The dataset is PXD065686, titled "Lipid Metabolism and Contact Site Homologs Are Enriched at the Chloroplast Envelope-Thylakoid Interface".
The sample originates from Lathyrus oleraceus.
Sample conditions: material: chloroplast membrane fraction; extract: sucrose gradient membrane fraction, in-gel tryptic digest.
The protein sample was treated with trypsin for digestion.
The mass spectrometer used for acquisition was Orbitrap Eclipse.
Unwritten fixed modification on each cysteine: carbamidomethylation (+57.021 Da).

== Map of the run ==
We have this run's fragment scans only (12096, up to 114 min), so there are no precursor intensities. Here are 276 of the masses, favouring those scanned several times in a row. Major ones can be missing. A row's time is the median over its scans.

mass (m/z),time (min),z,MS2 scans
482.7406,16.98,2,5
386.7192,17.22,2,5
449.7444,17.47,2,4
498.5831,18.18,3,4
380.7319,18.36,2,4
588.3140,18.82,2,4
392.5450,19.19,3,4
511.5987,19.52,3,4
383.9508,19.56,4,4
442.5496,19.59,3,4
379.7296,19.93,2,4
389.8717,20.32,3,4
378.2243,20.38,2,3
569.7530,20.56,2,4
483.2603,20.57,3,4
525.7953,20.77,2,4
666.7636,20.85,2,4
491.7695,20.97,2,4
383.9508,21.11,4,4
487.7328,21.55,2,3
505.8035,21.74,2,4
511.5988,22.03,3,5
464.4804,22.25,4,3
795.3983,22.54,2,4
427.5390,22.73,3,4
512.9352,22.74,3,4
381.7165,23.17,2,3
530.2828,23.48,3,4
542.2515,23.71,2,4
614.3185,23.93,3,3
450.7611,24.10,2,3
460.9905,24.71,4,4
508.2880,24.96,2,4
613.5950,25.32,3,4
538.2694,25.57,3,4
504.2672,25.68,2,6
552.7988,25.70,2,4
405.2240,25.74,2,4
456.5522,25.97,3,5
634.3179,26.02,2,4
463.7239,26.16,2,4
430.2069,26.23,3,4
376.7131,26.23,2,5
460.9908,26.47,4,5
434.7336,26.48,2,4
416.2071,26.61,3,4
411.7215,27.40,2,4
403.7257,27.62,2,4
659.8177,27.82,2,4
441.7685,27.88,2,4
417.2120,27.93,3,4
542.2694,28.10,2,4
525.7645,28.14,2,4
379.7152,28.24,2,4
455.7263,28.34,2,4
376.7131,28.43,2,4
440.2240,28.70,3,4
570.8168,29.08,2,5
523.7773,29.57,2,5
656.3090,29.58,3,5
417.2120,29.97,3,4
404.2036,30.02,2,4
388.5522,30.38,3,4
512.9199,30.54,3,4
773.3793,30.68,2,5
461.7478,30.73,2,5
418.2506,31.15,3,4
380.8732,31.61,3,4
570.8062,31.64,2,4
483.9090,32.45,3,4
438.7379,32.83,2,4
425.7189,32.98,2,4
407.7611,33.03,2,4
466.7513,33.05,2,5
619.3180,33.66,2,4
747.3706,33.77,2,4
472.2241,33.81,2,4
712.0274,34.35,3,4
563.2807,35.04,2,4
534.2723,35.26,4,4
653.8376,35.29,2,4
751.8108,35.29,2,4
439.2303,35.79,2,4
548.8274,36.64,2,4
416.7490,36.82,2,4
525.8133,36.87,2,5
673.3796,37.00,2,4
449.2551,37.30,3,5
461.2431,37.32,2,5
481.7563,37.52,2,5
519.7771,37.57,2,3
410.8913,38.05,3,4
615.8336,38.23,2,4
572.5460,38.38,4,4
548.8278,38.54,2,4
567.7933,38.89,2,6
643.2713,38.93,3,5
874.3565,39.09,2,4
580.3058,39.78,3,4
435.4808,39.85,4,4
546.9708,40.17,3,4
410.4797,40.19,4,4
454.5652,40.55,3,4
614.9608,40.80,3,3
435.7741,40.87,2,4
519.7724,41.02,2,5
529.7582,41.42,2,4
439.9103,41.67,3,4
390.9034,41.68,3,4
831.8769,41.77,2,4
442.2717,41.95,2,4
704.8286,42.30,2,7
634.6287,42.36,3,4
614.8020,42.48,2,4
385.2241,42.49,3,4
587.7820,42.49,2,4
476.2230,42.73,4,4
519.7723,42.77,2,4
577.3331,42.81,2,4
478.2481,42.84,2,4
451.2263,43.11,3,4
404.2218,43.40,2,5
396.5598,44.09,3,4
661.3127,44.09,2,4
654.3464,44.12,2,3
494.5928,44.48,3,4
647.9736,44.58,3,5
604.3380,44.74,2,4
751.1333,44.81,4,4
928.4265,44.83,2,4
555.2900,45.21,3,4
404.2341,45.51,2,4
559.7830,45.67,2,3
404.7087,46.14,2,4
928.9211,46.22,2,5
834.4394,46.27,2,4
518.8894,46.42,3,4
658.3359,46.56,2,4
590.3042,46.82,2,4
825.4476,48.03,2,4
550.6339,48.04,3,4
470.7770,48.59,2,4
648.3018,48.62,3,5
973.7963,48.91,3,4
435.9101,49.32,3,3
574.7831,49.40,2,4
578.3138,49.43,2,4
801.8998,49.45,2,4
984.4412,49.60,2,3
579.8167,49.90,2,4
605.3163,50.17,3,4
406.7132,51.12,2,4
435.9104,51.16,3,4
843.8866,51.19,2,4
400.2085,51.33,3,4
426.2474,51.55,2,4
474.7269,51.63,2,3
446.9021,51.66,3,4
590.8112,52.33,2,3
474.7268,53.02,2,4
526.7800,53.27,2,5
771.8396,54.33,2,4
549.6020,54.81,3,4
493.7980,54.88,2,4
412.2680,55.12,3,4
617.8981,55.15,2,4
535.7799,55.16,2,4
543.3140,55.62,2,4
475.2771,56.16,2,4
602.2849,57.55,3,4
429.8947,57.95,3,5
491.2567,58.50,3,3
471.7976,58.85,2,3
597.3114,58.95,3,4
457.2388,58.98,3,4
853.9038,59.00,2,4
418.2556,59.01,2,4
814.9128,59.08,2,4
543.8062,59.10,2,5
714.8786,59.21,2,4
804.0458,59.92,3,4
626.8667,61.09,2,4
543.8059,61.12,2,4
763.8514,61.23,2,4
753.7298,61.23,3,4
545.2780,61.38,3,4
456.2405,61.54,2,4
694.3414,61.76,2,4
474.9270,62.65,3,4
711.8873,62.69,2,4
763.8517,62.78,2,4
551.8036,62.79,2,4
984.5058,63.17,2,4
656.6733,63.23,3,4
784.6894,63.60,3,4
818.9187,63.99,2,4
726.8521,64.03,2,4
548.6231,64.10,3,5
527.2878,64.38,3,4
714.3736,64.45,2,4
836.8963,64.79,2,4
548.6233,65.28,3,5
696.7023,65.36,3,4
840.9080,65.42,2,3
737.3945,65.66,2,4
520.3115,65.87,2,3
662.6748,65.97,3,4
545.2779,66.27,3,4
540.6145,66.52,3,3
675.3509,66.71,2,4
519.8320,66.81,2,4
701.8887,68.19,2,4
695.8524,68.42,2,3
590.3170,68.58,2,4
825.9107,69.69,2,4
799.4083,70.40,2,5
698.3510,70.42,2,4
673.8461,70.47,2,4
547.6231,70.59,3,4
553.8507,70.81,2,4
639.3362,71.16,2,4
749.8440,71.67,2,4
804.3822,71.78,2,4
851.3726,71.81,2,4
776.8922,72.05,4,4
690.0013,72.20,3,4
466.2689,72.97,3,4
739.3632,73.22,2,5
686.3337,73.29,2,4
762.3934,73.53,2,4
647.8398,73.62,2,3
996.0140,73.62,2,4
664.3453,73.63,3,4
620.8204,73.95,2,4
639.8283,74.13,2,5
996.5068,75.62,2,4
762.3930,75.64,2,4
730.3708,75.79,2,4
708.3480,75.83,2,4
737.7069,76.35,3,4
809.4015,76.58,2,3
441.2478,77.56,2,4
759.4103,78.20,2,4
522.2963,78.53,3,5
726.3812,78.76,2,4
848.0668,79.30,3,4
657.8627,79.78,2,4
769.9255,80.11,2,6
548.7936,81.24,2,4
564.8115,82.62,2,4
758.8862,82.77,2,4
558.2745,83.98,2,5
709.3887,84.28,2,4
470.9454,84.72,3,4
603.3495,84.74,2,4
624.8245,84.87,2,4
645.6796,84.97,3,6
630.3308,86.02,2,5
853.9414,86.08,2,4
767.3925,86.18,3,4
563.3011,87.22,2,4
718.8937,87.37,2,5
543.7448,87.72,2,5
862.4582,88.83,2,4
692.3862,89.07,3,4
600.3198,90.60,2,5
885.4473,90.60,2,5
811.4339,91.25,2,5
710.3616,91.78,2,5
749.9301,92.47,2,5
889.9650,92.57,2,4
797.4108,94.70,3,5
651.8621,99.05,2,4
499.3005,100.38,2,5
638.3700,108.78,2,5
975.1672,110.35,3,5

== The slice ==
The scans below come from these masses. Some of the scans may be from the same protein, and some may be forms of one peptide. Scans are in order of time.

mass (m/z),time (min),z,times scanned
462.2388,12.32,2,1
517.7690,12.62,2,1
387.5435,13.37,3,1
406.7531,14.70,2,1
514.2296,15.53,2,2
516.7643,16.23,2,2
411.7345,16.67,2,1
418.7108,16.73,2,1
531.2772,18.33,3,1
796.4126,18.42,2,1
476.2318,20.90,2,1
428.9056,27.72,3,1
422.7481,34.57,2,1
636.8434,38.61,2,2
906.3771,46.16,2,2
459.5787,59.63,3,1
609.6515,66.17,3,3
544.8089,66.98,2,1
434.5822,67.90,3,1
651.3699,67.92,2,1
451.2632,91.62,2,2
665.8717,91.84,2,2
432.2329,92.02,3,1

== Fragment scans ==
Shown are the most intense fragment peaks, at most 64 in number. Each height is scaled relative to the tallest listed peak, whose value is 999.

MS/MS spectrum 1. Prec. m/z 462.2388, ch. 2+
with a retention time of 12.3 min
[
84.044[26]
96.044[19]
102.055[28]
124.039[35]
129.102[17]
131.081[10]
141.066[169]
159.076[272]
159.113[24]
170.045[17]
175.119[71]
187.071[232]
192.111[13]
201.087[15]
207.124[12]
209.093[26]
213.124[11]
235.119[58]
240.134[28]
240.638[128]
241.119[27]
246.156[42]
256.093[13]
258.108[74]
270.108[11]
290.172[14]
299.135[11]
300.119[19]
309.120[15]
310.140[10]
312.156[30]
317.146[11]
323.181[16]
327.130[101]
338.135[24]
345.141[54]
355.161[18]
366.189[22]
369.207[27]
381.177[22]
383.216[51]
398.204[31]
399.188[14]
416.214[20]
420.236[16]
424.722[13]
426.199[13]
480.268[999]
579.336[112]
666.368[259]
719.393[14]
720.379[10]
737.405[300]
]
Candidate sequences: {"GEASVPHAR": "99%"}
Fragment assignments: 84.04 = Imm-E-H2O | 102.06 = Imm-E | 159.08 = a2 | 175.12 = y1 | 187.07 = b2 | 201.09 = int. EA | 207.12 = int. PH-CO | 235.12 = int. PH | 240.64 = y4^2 | 246.16 = y2 | 258.11 = b3 | 290.17 = y5^2 | 317.15 = a4 | 327.13 = b4-H2O | 345.14 = b4 | 366.19 = y3-NH3 | 369.21 = y7^2 | 383.22 = y3 | 424.72 = y8-H2O^2 | 426.20 = b5-H2O | 480.27 = y4 | 579.34 = y5 | 666.37 = y6 | 719.39 = y7-H2O | 720.38 = y7-NH3 | 737.41 = y7

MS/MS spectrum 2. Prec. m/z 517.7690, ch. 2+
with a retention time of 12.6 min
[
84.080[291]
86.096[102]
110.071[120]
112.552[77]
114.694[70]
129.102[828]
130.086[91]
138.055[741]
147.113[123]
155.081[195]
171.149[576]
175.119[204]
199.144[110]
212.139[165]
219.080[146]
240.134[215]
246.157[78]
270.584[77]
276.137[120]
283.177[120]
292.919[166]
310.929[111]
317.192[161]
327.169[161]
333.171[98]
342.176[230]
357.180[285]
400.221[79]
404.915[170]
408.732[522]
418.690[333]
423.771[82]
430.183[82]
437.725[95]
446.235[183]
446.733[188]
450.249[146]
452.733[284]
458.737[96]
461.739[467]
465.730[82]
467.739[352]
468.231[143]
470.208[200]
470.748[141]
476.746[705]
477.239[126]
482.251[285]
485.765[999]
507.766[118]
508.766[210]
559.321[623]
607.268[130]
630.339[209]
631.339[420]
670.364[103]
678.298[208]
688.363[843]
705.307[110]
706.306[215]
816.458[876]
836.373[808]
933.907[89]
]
Candidate sequences: {"AM(+15.99)KELEAAR": "99%"}
Fragment assignments: 84.08 = Imm-K-NH3 | 86.10 = Imm-L/I | 155.08 = b2-CH4SO | 175.12 = y1 | 219.08 = b2 | 246.16 = y2 | 283.18 = b3-CH4SO | 317.19 = y3 | 400.22 = y7-NH3^2 | 408.73 = y7^2 | 446.24 = y4 | 450.25 = y8-CH4SO^2 | 482.25 = y8^2 | 508.77 = precursor-H2O^2 | 559.32 = y5 | 688.36 = y6 | 816.46 = y7

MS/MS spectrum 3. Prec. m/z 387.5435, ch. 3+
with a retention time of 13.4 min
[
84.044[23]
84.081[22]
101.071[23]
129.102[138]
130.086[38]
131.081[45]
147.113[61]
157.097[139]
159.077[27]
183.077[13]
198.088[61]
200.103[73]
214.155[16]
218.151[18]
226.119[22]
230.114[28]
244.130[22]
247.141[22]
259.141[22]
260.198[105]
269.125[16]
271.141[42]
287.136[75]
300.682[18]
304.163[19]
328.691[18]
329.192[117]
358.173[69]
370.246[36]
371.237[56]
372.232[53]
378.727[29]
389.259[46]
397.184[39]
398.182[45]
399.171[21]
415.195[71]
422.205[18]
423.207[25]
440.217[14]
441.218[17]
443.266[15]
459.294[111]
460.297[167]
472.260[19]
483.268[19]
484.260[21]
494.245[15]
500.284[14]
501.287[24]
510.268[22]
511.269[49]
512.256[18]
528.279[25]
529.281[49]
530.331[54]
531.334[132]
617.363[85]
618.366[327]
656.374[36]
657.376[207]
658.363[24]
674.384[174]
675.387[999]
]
Candidate sequences: {"KETQVEVEAK": "90%"}
Fragment assignments: 84.04 = Imm-E-H2O | 84.08 = Imm-K-NH3 | 101.07 = Imm-Q | 129.10 = y1-H2O | 130.09 = y1-NH3 | 147.11 = y1 | 218.15 = y2 | 244.13 = b4^2 | 328.69 = y6-H2O^2 | 656.37 = y6-H2O | 674.38 = y6

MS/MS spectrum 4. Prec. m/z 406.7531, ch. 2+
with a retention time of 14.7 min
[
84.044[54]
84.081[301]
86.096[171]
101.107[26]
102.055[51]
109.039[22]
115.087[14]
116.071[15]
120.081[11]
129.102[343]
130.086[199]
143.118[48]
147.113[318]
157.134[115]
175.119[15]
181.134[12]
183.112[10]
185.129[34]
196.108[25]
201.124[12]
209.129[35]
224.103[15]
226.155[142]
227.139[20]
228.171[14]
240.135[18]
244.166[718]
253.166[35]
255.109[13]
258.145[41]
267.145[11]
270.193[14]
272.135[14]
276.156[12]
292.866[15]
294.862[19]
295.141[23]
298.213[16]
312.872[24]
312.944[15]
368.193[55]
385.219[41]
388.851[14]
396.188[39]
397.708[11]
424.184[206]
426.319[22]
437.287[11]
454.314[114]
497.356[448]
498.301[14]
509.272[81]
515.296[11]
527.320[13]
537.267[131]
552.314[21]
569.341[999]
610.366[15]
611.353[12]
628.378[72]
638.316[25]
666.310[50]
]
Candidate sequences: {"AILRDPK": "99%"}
Fragment assignments: 84.08 = Imm-K-NH3 | 86.10 = Imm-L/I | 101.11 = Imm-K | 129.10 = y1-H2O | 130.09 = y1-NH3 | 147.11 = y1 | 157.13 = a2 | 185.13 = b2 | 226.16 = y2-H2O | 227.14 = y2-NH3 | 244.17 = y2 | 270.19 = int. LR | 272.14 = int. RD | 298.21 = b3 | 385.22 = int. LRD | 426.32 = a4 | 437.29 = b4-NH3 | 454.31 = b4 | 498.30 = int. ILRD | 515.30 = y4 | 552.31 = b5-NH3 | 569.34 = b5 | 610.37 = y5-H2O | 611.35 = y5-NH3 | 628.38 = y5

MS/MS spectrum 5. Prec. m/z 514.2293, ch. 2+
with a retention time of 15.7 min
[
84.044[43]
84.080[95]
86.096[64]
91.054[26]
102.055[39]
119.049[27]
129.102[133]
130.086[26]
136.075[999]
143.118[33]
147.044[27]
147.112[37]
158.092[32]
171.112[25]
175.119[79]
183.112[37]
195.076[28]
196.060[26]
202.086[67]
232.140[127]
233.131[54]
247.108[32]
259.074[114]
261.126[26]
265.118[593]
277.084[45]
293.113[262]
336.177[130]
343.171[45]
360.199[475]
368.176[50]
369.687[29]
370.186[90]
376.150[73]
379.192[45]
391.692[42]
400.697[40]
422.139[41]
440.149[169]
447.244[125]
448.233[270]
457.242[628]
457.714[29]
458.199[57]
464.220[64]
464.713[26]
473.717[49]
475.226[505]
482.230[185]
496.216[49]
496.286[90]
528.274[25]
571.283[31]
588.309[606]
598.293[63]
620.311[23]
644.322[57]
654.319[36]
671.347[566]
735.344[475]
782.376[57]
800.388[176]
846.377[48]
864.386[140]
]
Candidate sequences: {"YEM(+15.99)IDQGR": "99%"}
Fragment assignments: 84.04 = Imm-E-H2O | 86.10 = Imm-L/I | 102.06 = Imm-E | 136.08 = Imm-Y | 158.09 = y1-NH3 | 175.12 = y1 | 232.14 = y2 | 233.13 = int. M(+15.99)I-CO | 259.07 = int. EM(+15.99)-H2O | 261.13 = int. M(+15.99)I | 265.12 = a2 | 277.08 = int. EM(+15.99) | 293.11 = b2 | 336.18 = y6-CH4SO^2 | 343.17 = y3-NH3 | 360.20 = y3 | 368.18 = y6^2 | 376.15 = b3-CH4SO | 422.14 = b3-H2O | 440.15 = b3 | 458.20 = y4-NH3 | 475.23 = y4 | 482.23 = precursor-CH4SO^2 | 571.28 = y5-NH3 | 588.31 = y5 | 671.35 = y6-CH4SO | 735.34 = y6 | 800.39 = y7-CH4SO | 846.38 = y7-H2O | 864.39 = y7

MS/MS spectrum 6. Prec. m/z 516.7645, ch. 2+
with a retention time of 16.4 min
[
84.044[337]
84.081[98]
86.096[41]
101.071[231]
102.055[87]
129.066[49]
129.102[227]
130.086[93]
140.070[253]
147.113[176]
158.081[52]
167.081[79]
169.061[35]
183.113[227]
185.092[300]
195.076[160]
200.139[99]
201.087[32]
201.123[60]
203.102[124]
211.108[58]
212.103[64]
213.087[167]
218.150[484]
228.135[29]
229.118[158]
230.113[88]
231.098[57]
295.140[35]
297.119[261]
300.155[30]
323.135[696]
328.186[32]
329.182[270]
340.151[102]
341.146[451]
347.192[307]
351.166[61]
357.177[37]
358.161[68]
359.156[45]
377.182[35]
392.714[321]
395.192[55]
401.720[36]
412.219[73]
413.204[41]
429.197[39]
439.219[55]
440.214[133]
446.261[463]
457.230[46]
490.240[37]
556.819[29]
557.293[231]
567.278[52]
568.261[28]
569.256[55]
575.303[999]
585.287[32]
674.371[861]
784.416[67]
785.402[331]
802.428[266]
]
Against scan 3, this peptide measures about 128.09 Da lighter. Shared peaks include scan 3's y1, y2 and y6.
Candidate sequences: {"ETQVEVEAK": "99%"}
Fragment assignments: 84.04 = Imm-E-H2O | 84.08 = Imm-K-NH3 | 101.07 = Imm-Q | 102.06 = a1 | 129.10 = y1-H2O | 130.09 = y1-NH3 | 147.11 = y1 | 200.14 = y2-H2O | 201.09 = int. EA | 201.12 = y2-NH3 | 203.10 = a2 | 211.11 = int. VE-H2O | 212.10 = int. TQ-H2O | 213.09 = b2-H2O | 218.15 = y2 | 228.14 = int. QV | 229.12 = int. VE | 230.11 = int. TQ | 231.10 = b2 | 300.16 = int. VEA | 328.19 = int. VEV | 329.18 = y3-H2O | 340.15 = int. EVE-H2O | 341.15 = b3-H2O | 347.19 = y3 | 357.18 = int. QVE | 358.16 = int. EVE | 359.16 = b3 | 392.71 = y7-H2O^2 | 401.72 = y7^2 | 429.20 = int. EVEA | 440.21 = b4-H2O | 446.26 = y4 | 457.23 = int. VEVE | 557.29 = y5-H2O | 569.26 = b5-H2O | 575.30 = y5 | 674.37 = y6 | 784.42 = y7-H2O | 785.40 = y7-NH3 | 802.43 = y7

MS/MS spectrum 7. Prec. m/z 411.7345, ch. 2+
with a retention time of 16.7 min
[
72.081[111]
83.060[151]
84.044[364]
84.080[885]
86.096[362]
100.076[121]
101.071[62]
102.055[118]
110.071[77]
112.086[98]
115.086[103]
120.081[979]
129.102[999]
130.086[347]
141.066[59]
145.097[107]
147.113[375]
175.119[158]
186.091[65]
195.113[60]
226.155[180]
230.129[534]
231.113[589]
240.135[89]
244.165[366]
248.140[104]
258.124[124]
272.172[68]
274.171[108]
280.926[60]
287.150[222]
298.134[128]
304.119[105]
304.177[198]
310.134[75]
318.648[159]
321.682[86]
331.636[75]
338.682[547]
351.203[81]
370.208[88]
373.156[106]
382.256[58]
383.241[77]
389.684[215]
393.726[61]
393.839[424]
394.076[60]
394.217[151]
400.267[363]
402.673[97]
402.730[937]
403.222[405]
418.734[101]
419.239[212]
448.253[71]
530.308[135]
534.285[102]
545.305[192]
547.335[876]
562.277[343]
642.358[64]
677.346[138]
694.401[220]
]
Candidate sequences: no reliable match

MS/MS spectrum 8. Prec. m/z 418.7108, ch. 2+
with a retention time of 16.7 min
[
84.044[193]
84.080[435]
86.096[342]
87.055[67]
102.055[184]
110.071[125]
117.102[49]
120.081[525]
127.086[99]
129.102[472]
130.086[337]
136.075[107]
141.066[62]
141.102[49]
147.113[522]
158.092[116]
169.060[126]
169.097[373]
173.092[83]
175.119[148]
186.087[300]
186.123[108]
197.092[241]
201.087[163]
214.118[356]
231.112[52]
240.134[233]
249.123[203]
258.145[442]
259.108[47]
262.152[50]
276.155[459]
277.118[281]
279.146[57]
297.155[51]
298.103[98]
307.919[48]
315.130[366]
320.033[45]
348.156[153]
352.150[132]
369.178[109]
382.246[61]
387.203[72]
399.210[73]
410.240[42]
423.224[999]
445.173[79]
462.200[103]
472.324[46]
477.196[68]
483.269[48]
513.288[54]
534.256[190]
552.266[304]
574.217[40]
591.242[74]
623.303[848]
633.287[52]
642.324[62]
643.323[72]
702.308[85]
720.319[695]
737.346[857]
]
Candidate sequences: {"VNAEFEK": "99%"}
Fragment assignments: 84.04 = Imm-E-H2O | 84.08 = Imm-K-NH3 | 87.06 = Imm-N | 102.06 = Imm-E | 120.08 = Imm-F | 129.10 = y1-H2O | 130.09 = y1-NH3 | 147.11 = y1 | 158.09 = int. NA-CO | 173.09 = int. AE-CO | 186.09 = int. NA | 186.12 = a2 | 197.09 = b2-NH3 | 201.09 = int. AE | 214.12 = b2 | 249.12 = int. EF-CO | 258.15 = y2-H2O | 259.11 = int. EF-H2O | 276.16 = y2 | 277.12 = int. EF | 315.13 = int. NAE | 348.16 = int. AEF | 369.18 = y6^2 | 423.22 = y3 | 462.20 = int. NAEF | 477.20 = int. AEFE | 534.26 = y4-H2O | 552.27 = y4 | 623.30 = y5 | 720.32 = y6-NH3 | 737.35 = y6

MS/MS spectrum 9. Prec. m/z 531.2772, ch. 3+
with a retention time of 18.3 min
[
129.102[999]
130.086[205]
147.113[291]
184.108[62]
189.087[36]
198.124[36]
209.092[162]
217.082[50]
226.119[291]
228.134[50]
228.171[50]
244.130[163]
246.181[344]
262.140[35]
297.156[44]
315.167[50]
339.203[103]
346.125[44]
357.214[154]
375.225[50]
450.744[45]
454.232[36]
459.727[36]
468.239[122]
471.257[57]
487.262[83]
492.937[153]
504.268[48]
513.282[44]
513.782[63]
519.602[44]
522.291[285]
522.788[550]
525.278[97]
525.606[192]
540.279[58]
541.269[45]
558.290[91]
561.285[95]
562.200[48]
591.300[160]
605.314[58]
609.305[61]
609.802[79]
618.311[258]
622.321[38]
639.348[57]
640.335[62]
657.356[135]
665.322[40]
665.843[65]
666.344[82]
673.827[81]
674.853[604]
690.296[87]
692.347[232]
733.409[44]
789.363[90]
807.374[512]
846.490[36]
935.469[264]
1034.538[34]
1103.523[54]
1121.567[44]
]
Candidate sequences: {"DKLNSVKDTSEEVK": "99%"}
Fragment assignments: 129.10 = y1-H2O | 130.09 = y1-NH3 | 147.11 = y1 | 189.09 = int. TS | 217.08 = int. DT | 226.12 = b2-H2O | 228.13 = int. LN | 228.17 = y2-H2O | 244.13 = b2 | 246.18 = y2 | 297.16 = int. LNS-H2O | 315.17 = int. LNS | 339.20 = b3-H2O | 346.13 = int. SEE | 357.21 = b3 | 375.23 = y3 | 450.74 = b8^2 | 454.23 = b4-NH3 | 459.73 = y8-NH3^2 | 468.24 = y8^2 | 471.26 = b4 | 492.94 = y13^3 | 504.27 = y4 | 525.28 = precursor-H2O^3 | 525.61 = precursor-NH3^3 | 540.28 = b5-H2O | 558.29 = b5 | 561.29 = y10^2 | 591.30 = y5 | 609.31 = b11^2 | 609.80 = y11-NH3^2 | 618.31 = y11^2 | 639.35 = b6-H2O | 640.34 = b6-NH3 | 657.36 = b6 | 665.84 = y12-H2O^2 | 666.34 = y12-NH3^2 | 673.83 = b12^2 | 674.85 = y12^2 | 692.35 = y6 | 789.36 = y7-H2O | 807.37 = y7 | 935.47 = y8 | 1034.54 = y9 | 1121.57 = y10

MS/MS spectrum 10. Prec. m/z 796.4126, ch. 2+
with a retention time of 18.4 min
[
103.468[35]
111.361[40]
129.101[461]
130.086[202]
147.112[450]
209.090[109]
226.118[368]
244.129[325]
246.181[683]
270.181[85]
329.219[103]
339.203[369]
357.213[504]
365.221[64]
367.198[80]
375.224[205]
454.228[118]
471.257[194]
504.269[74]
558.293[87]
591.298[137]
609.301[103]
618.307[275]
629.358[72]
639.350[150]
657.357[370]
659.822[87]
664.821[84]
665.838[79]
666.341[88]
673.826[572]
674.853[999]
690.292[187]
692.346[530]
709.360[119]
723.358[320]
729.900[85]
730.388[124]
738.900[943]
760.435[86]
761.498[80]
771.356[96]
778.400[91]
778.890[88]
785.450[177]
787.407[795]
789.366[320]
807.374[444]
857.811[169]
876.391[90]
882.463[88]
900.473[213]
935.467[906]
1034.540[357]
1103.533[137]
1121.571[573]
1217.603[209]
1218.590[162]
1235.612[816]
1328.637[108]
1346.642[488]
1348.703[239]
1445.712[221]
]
The same neutral mass as scan 9, at another charge and at about the same time. Shared peaks include that scan's y5, y6, y7, y8, y9, y10, y11^2 and y12^2.
Candidate sequences: {"DKLNSVKDTSEEVK": "99%"}
Fragment assignments: 129.10 = y1-H2O | 130.09 = y1-NH3 | 147.11 = y1 | 226.12 = b2-H2O | 244.13 = b2 | 246.18 = y2 | 329.22 = a3 | 339.20 = b3-H2O | 357.21 = b3 | 375.22 = y3 | 454.23 = b4-NH3 | 471.26 = b4 | 504.27 = y4 | 558.29 = b5 | 591.30 = y5 | 609.30 = b11^2 | 618.31 = y11^2 | 629.36 = a6 | 639.35 = b6-H2O | 657.36 = b6 | 664.82 = b12-H2O^2 | 666.34 = y12-NH3^2 | 673.83 = b12^2 | 674.85 = y12^2 | 692.35 = y6 | 723.36 = b13^2 | 729.90 = y13-H2O^2 | 730.39 = y13-NH3^2 | 738.90 = y13^2 | 785.45 = b7 | 787.41 = precursor-H2O^2 | 789.37 = y7-H2O | 807.37 = y7 | 882.46 = b8-H2O | 900.47 = b8 | 935.47 = y8 | 1034.54 = y9 | 1121.57 = y10 | 1217.60 = b11 | 1218.59 = y11-NH3 | 1235.61 = y11 | 1328.64 = b12-H2O | 1346.64 = b12 | 1348.70 = y12 | 1445.71 = b13

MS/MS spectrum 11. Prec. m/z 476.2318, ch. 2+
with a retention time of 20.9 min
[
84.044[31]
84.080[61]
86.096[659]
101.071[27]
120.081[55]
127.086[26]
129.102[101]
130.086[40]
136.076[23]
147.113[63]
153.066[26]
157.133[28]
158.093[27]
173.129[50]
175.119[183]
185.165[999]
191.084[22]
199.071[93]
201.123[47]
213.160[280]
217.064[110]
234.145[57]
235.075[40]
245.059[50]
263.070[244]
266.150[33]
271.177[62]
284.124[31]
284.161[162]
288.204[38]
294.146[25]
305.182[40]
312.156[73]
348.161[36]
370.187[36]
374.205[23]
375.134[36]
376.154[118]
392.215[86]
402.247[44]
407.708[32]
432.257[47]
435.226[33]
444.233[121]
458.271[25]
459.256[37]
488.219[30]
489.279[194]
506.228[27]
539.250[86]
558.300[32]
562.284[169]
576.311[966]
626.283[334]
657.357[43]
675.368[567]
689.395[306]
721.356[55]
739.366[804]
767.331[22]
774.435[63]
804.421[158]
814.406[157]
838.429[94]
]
Candidate sequences: {"M(+15.99)DISSNIR": "99%"}
Fragment assignments: 86.10 = Imm-L/I | 158.09 = y1-NH3 | 175.12 = y1 | 199.07 = b2-CH4SO | 235.08 = a2 | 245.06 = b2-H2O | 263.07 = b2 | 271.18 = y2-NH3 | 288.20 = y2 | 312.16 = b3-CH4SO | 348.16 = a3 | 376.15 = b3 | 402.25 = y3 | 444.23 = precursor-CH4SO^2 | 489.28 = y4 | 558.30 = y5-H2O | 576.31 = y5 | 689.40 = y6 | 804.42 = y7
Another precursor seems to contribute: LVLSM(+15.99)SASK (2+), giving 147.11 = y1 | 213.16 = b2 | 234.15 = y2 | 305.18 = y3 | 392.22 = y4 | 539.25 = y5 | 626.28 = y6 | 739.37 = y7

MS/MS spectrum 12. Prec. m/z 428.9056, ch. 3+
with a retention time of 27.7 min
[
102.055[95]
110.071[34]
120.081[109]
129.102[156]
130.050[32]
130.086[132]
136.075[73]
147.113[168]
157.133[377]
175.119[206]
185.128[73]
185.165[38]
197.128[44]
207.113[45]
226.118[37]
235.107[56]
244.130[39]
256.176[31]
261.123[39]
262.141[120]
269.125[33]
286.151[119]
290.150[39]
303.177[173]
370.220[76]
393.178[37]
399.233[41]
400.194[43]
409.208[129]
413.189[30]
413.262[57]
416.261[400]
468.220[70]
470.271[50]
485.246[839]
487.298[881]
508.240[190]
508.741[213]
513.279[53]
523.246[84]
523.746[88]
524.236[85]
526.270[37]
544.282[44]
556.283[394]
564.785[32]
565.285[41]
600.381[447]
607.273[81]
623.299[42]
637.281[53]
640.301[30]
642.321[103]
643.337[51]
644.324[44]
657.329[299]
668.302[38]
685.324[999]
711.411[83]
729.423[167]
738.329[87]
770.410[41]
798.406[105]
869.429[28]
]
Candidate sequences: {"RVNDAEIALQR": "99%"}
Fragment assignments: 102.06 = Imm-E | 120.08 = b2-NH3^2 | 157.13 = int. IA-CO | 175.12 = y1 | 185.13 = int. IA | 256.18 = b2 | 286.15 = y2-NH3 | 303.18 = y2 | 370.22 = b3 | 399.23 = y3-NH3 | 416.26 = y3 | 468.22 = b4-NH3 | 470.27 = y4-NH3 | 485.25 = b4 | 487.30 = y4 | 556.28 = b5 | 600.38 = y5 | 657.33 = a6 | 668.30 = b6-NH3 | 685.32 = b6 | 711.41 = y6-H2O | 729.42 = y6 | 770.41 = a7 | 798.41 = b7

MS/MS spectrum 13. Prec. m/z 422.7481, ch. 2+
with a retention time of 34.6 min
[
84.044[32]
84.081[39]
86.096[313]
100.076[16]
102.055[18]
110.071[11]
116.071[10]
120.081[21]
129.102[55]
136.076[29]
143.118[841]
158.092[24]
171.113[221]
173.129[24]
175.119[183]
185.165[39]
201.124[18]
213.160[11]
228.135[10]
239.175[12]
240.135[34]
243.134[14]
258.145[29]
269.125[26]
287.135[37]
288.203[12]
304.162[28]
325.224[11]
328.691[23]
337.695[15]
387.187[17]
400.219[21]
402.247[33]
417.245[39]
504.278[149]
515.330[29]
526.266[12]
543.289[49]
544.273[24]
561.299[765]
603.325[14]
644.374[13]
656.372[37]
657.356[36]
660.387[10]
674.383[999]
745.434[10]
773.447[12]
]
Candidate sequences: {"AVLGSLER": "99%"}
Fragment assignments: 84.04 = Imm-E-H2O | 86.10 = Imm-L/I | 102.06 = Imm-E | 143.12 = a2 | 158.09 = y1-NH3 | 171.11 = b2 | 173.13 = int. SL-CO | 175.12 = y1 | 185.17 = int. VL-CO | 201.12 = int. SL | 213.16 = int. VL | 240.14 = int. LGS-H2O | 243.13 = int. LE | 258.15 = int. LGS | 287.14 = y2-NH3 | 304.16 = y2 | 328.69 = y6-H2O^2 | 337.70 = y6^2 | 387.19 = int. GSLE | 400.22 = y3-NH3 | 417.25 = y3 | 504.28 = y4 | 543.29 = y5-H2O | 544.27 = y5-NH3 | 561.30 = y5 | 656.37 = y6-H2O | 657.36 = y6-NH3 | 674.38 = y6 | 773.45 = y7

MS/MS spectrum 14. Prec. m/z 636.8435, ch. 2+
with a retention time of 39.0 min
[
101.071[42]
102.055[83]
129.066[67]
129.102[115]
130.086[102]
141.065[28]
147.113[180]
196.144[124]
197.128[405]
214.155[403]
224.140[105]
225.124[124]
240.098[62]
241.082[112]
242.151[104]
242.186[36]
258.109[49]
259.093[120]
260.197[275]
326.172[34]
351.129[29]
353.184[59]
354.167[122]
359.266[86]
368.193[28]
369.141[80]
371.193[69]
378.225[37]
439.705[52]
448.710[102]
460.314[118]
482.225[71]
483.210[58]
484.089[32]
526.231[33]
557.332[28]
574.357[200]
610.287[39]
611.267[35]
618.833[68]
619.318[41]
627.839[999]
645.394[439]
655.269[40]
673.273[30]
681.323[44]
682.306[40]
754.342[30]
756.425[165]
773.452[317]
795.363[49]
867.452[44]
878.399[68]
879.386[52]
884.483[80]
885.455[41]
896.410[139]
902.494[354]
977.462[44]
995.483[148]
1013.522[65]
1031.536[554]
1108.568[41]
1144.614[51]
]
Candidate sequences: {"QLEEQANTVLK": "99%"}
Fragment assignments: 101.07 = a1 | 102.06 = Imm-E | 129.10 = y1-H2O | 130.09 = y1-NH3 | 147.11 = y1 | 214.16 = a2 | 224.14 = b2-H2O | 225.12 = b2-NH3 | 240.10 = int. EQ-H2O | 241.08 = int. EE-H2O | 242.15 = b2 | 242.19 = y2-H2O | 258.11 = int. EQ | 259.09 = int. EE | 260.20 = y2 | 353.18 = b3-H2O | 354.17 = b3-NH3 | 359.27 = y3 | 371.19 = b3 | 378.23 = y7-H2O^2 | 460.31 = y4 | 482.23 = b4-H2O | 483.21 = b4-NH3 | 557.33 = y5-NH3 | 574.36 = y5 | 610.29 = b5-H2O | 611.27 = b5-NH3 | 627.84 = precursor-H2O^2 | 645.39 = y6 | 681.32 = b6-H2O | 682.31 = b6-NH3 | 756.43 = y7-NH3 | 773.45 = y7 | 795.36 = b7-H2O | 884.48 = y8-H2O | 896.41 = b8-H2O | 902.49 = y8 | 995.48 = b9-H2O | 1013.52 = y9-H2O | 1031.54 = y9 | 1108.57 = b10-H2O | 1144.61 = y10

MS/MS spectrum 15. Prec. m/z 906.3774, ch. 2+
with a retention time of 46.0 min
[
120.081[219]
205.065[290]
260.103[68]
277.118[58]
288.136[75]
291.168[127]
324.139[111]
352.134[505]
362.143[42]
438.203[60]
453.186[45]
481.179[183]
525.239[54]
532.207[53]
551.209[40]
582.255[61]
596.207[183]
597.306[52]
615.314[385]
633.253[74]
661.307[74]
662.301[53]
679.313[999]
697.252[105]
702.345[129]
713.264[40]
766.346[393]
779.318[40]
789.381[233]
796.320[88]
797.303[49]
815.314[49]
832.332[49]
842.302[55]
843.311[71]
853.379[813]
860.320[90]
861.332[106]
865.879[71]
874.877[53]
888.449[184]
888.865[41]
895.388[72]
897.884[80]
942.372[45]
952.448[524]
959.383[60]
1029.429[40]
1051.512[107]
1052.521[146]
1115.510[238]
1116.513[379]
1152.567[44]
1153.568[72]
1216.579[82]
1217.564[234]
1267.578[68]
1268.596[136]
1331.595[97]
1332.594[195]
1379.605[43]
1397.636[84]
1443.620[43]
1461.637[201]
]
Candidate sequences: {"M(+15.99)GFEDTYVSSPGSM(+15.99)SGK": "99%"}
Fragment assignments: 120.08 = Imm-F | 205.07 = b2 | 277.12 = int. FE | 288.14 = b3-CH4SO | 291.17 = y3 | 324.14 = a3 | 352.13 = b3 | 438.20 = y4 | 453.19 = a4 | 481.18 = b4 | 525.24 = y5 | 532.21 = b5-CH4SO | 582.26 = y6 | 596.21 = b5 | 615.31 = y7-CH4SO | 633.25 = b6-CH4SO | 661.31 = y7-H2O | 679.31 = y7 | 697.25 = b6 | 702.35 = y8-CH4SO | 766.35 = y8 | 789.38 = y9-CH4SO | 796.32 = b7-CH4SO | 842.30 = b7-H2O | 853.38 = y9 | 860.32 = b7 | 888.45 = y10-CH4SO | 895.39 = b8-CH4SO | 952.45 = y10 | 959.38 = b8 | 1051.51 = y11-CH4SO | 1115.51 = y11 | 1152.57 = y12-CH4SO | 1331.60 = y13 | 1443.62 = y14-NH3

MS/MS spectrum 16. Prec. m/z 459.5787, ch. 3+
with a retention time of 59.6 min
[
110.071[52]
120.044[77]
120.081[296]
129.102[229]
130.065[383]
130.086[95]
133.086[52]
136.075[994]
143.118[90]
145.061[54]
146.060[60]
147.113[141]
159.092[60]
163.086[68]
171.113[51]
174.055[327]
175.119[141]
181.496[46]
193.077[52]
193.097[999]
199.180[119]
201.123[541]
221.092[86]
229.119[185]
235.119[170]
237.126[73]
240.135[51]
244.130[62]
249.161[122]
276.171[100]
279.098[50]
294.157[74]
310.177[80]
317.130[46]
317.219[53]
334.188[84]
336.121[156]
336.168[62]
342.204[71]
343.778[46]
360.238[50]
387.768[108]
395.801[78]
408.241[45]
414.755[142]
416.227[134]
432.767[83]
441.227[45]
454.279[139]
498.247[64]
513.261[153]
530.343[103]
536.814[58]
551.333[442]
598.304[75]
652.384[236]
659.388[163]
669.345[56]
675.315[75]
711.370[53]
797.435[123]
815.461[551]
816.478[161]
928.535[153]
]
Candidate sequences: {"GYDLLYTPHVAK": "99%"}
Fragment assignments: 110.07 = Imm-H | 129.10 = y1-H2O | 130.09 = y1-NH3 | 136.08 = Imm-Y | 143.12 = int. VA-CO | 147.11 = y1 | 171.11 = int. VA | 193.10 = a2 | 201.12 = y2-NH3 | 221.09 = b2 | 229.12 = int. DL | 235.12 = int. PH | 276.17 = y5^2 | 279.10 = int. YD | 317.22 = y3 | 334.19 = int. PHV | 336.12 = b3 | 336.17 = int. TPH | 342.20 = int. DLL | 454.28 = y4 | 551.33 = y5 | 652.38 = y6 | 797.44 = y7-H2O | 928.54 = y8

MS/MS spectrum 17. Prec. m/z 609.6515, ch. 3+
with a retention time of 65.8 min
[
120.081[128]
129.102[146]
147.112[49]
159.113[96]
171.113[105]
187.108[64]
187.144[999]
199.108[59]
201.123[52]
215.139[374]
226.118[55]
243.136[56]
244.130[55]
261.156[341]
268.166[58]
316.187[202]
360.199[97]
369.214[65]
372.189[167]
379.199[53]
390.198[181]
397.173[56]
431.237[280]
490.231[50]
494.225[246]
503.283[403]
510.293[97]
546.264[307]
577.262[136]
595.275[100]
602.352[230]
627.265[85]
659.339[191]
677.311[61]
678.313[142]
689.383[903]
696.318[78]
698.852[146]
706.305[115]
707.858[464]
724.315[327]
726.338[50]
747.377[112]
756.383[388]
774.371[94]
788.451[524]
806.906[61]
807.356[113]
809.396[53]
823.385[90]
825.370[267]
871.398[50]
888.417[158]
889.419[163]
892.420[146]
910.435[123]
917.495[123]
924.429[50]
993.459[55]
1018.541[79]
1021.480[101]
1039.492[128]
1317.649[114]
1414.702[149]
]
Candidate sequences: {"TITPPPSDTEVSVLENK": "99%"}
Fragment assignments: 129.10 = y1-H2O | 147.11 = y1 | 159.11 = int. VS-CO | 171.11 = int. TP-CO | 187.11 = int. VS | 187.14 = a2 | 199.11 = int. TP | 215.14 = b2 | 243.14 = int. LE | 244.13 = y2-NH3 | 261.16 = y2 | 316.19 = b3 | 372.19 = y3-H2O | 379.20 = int. PPPS | 390.20 = y3 | 397.17 = int. PPSD | 494.23 = int. PPPSD | 503.28 = y4 | 510.29 = b5 | 595.28 = int. PPPSDT | 602.35 = y5 | 627.27 = int. PPSDTE | 689.38 = y6 | 698.85 = y13-H2O^2 | 707.86 = y13^2 | 747.38 = y14-H2O^2 | 756.38 = y14^2 | 788.45 = y7 | 806.91 = y15^2 | 917.50 = y8 | 1018.54 = y9 | 1021.48 = b10-H2O | 1039.49 = b10 | 1317.65 = y12 | 1414.70 = y13

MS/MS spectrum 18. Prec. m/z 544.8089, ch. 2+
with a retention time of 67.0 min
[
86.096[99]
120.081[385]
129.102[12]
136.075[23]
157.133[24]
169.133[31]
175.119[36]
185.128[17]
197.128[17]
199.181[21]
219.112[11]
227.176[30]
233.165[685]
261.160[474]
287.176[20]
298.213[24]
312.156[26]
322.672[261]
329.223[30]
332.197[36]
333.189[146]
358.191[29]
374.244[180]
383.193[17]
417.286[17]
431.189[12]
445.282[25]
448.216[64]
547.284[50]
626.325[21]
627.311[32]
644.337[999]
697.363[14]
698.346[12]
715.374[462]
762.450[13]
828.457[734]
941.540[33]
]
Candidate sequences: {"FLLAPVDASR": "99%"}
Fragment assignments: 86.10 = Imm-L/I | 120.08 = Imm-F | 157.13 = int. LA-CO | 169.13 = int. PV-CO | 175.12 = y1 | 185.13 = int. LA | 197.13 = int. PV | 199.18 = int. LL-CO | 227.18 = int. LL | 233.17 = a2 | 261.16 = b2 | 298.21 = int. LLA | 312.16 = int. PVD | 322.67 = y6^2 | 333.19 = y3 | 358.19 = y7^2 | 374.24 = b3 | 383.19 = int. APVD | 417.29 = a4 | 431.19 = y4-NH3 | 445.28 = b4 | 448.22 = y4 | 547.28 = y5 | 626.33 = y6-H2O | 627.31 = y6-NH3 | 644.34 = y6 | 697.36 = y7-H2O | 698.35 = y7-NH3 | 715.37 = y7 | 828.46 = y8 | 941.54 = y9

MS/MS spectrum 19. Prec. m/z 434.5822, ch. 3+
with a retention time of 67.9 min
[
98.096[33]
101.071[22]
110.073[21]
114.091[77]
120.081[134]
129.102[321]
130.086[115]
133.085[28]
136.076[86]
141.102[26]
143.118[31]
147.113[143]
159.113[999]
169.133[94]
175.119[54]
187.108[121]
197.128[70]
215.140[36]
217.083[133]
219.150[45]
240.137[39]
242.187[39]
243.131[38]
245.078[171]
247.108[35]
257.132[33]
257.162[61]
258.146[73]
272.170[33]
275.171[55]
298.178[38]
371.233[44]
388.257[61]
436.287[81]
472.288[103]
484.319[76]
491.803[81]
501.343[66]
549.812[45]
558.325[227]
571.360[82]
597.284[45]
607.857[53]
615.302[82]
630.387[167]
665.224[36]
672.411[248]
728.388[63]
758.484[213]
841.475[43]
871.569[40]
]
Candidate sequences: {"SVDELKELLQK": "99%"}
Fragment assignments: 101.07 = Imm-Q | 129.10 = y1-H2O | 130.09 = y1-NH3 | 147.11 = y1 | 159.11 = a2 | 187.11 = b2 | 217.08 = int. DE-CO | 242.19 = int. LK | 245.08 = int. DE | 257.16 = y2-H2O | 258.15 = y2-NH3 | 275.17 = y2 | 371.23 = y3-NH3 | 388.26 = y3 | 436.29 = y7^2 | 484.32 = y4-NH3 | 491.80 = y8-H2O^2 | 501.34 = y4 | 549.81 = y9-NH3^2 | 558.33 = y9^2 | 607.86 = y10^2 | 630.39 = y5 | 758.48 = y6 | 871.57 = y7

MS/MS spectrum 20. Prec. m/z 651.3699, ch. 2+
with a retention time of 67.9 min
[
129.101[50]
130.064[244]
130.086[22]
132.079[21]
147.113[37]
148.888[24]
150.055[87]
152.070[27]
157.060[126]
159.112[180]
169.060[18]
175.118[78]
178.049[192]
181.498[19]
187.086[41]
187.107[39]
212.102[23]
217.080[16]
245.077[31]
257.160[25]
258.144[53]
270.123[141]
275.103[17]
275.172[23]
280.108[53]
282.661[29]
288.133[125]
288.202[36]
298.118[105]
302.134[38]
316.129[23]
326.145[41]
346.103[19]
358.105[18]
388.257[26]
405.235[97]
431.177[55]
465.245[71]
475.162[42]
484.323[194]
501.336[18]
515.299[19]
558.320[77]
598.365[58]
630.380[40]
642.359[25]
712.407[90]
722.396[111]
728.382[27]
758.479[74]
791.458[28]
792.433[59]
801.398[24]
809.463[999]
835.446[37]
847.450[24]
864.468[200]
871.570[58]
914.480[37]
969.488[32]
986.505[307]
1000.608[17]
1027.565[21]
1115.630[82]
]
The same neutral mass as scan 19, in a different charge state and at about the same time. Shared peaks include that scan's y1, y2, y3, y4, y5, y6, y7 and y9^2.
Candidate sequences: {"SVDELKELLQK": "99%"}
Fragment assignments: 129.10 = y1-H2O | 130.09 = y1-NH3 | 147.11 = y1 | 159.11 = a2 | 187.11 = b2 | 257.16 = y2-H2O | 258.14 = y2-NH3 | 275.17 = y2 | 302.13 = b3 | 388.26 = y3 | 431.18 = b4 | 501.34 = y4 | 558.32 = y9^2 | 630.38 = y5 | 642.36 = precursor-H2O^2 | 758.48 = y6 | 801.40 = b7 | 871.57 = y7 | 914.48 = b8 | 1000.61 = y8 | 1027.57 = b9 | 1115.63 = y9

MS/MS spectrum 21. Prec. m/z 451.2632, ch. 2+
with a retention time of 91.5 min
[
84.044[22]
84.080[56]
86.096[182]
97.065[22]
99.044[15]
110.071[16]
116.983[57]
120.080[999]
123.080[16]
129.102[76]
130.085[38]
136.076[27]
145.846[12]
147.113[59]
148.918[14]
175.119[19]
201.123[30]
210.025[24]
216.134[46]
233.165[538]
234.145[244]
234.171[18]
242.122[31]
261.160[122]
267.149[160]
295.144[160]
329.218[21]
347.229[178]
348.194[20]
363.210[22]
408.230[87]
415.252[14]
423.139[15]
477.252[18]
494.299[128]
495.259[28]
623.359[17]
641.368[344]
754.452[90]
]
Candidate sequences: {"FLFFLSK": "99%"}
Fragment assignments: 84.08 = Imm-K-NH3 | 86.10 = Imm-L/I | 120.08 = Imm-F | 129.10 = y1-H2O | 130.09 = y1-NH3 | 147.11 = y1 | 201.12 = int. LS | 216.13 = y2-H2O | 233.17 = a2 | 234.15 = y2 | 261.16 = b2 | 267.15 = int. FF-CO | 295.14 = int. FF | 329.22 = y3-H2O | 347.23 = y3 | 348.19 = int. FLS | 408.23 = b3 | 494.30 = y4 | 495.26 = int. FFLS | 623.36 = y5-H2O | 641.37 = y5 | 754.45 = y6

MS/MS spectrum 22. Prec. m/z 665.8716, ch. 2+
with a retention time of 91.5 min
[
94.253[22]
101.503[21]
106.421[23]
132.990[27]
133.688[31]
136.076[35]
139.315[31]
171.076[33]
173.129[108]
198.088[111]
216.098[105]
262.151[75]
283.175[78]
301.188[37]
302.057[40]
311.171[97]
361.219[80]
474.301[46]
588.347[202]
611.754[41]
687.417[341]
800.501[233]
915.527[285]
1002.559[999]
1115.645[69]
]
Candidate sequences: {"GASISDIVNLVSR": "99%"}
Fragment assignments: 198.09 = b3-H2O | 216.10 = b3 | 262.15 = y2 | 311.17 = b4-H2O | 361.22 = y3 | 474.30 = y4 | 588.35 = y5 | 687.42 = y6 | 800.50 = y7 | 915.53 = y8 | 1002.56 = y9 | 1115.65 = y10

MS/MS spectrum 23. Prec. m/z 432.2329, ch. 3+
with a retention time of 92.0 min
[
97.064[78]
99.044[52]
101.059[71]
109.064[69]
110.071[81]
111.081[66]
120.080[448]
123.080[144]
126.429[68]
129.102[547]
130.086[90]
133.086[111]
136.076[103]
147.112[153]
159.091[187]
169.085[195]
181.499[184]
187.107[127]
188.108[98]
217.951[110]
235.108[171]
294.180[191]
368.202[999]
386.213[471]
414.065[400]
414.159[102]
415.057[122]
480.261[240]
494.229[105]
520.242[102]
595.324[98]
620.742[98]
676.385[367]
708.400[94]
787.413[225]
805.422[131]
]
Candidate sequences: none found

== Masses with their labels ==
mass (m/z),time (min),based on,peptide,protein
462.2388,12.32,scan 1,GEASVPHAR,"Thioredoxin-like protein HCF164, chloroplastic (A0A9D4YHQ4)"
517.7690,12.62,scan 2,AM(+15.99)KELEAAR,K(+) efflux antiporter 2 (A0A9D4XHX9)
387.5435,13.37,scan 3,KETQVEVEAK,"ATP synthase subunit b', chloroplastic (A0A9D5B718)"
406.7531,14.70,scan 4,AILRDPK,ABC transporter B member 26 (A0A9D4YC04)
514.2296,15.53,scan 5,YEM(+15.99)IDQGR,"Photosynthetic NDH subunit of subcomplex B 2, chloroplastic (A0A9D4XZ08)"
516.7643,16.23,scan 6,ETQVEVEAK,"ATP synthase subunit b', chloroplastic (A0A9D5B718)"
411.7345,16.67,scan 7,unassigned,-
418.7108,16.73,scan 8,VNAEFEK,Uncharacterized protein (A0A9D5AZ53)
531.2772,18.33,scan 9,DKLNSVKDTSEEVK,"ATP synthase subunit b', chloroplastic (A0A9D5B718)"
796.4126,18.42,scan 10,DKLNSVKDTSEEVK,"ATP synthase subunit b', chloroplastic (A0A9D5B718)"
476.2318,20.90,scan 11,M(+15.99)DISSNIR,ABC transporter B member 26 (A0A9D4YC04)
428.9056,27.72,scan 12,RVNDAEIALQR,K(+) efflux antiporter 2 (A0A9D4XHX9)
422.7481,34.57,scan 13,AVLGSLER,threonine--tRNA ligase (A0A9D5AG57)
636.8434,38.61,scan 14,QLEEQANTVLK,"ATP synthase subunit b', chloroplastic (A0A9D5B718)"
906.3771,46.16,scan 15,M(+15.99)GFEDTYVSSPGSM(+15.99)SGK,"Photosynthetic NDH subunit of subcomplex B 2, chloroplastic (A0A9D4XZ08)"
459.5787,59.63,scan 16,GYDLLYTPHVAK,threonine--tRNA ligase (A0A9D5AG57)
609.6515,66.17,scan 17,TITPPPSDTEVSVLENK,atpB
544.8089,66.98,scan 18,FLLAPVDASR,Uncharacterized protein (A0A9D4WK44)
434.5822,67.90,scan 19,SVDELKELLQK,K(+) efflux antiporter 2 (A0A9D4XHX9)
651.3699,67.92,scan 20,SVDELKELLQK,K(+) efflux antiporter 2 (A0A9D4XHX9)
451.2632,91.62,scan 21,FLFFLSK,mTERF protein (A0A9D5BMN8)
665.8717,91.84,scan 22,GASISDIVNLVSR,mTERF protein (A0A9D5BMN8)
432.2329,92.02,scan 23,unassigned,-

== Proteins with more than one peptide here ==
- Scans 2, 12, 19 and 20: 3 peptides of K(+) efflux antiporter 2 (KIW84_045189, A0A9D4XHX9). These scans cover residues 122-141 and 319-329 of its 1171 residues.
- Scans 3, 6, 9, 10 and 14: 4 peptides of ATP synthase subunit b', chloroplastic (KIW84_020201, A0A9D5B718). These scans cover residues 171-195 and 210-219 of its 268 residues.
- Scans 4 and 11: 2 peptides of ABC transporter B member 26 (KIW84_023056, A0A9D4YC04). These scans cover residues 543-550 and 604-610 of its 737 residues.
- Scans 5 and 15: 2 peptides of Photosynthetic NDH subunit of subcomplex B 2, chloroplastic (KIW84_032995, A0A9D4XZ08). These scans cover residues 285-292 and 301-317 of its 355 residues.
- Scans 13 and 16: 2 peptides of threonine--tRNA ligase (KIW84_053043, A0A9D5AG57). These scans cover residues 305-316 and 530-537 of its 654 residues.
- Scans 21 and 22: 2 peptides of mTERF protein (KIW84_014278, A0A9D5BMN8). These scans cover residues 112-131 of its 382 residues.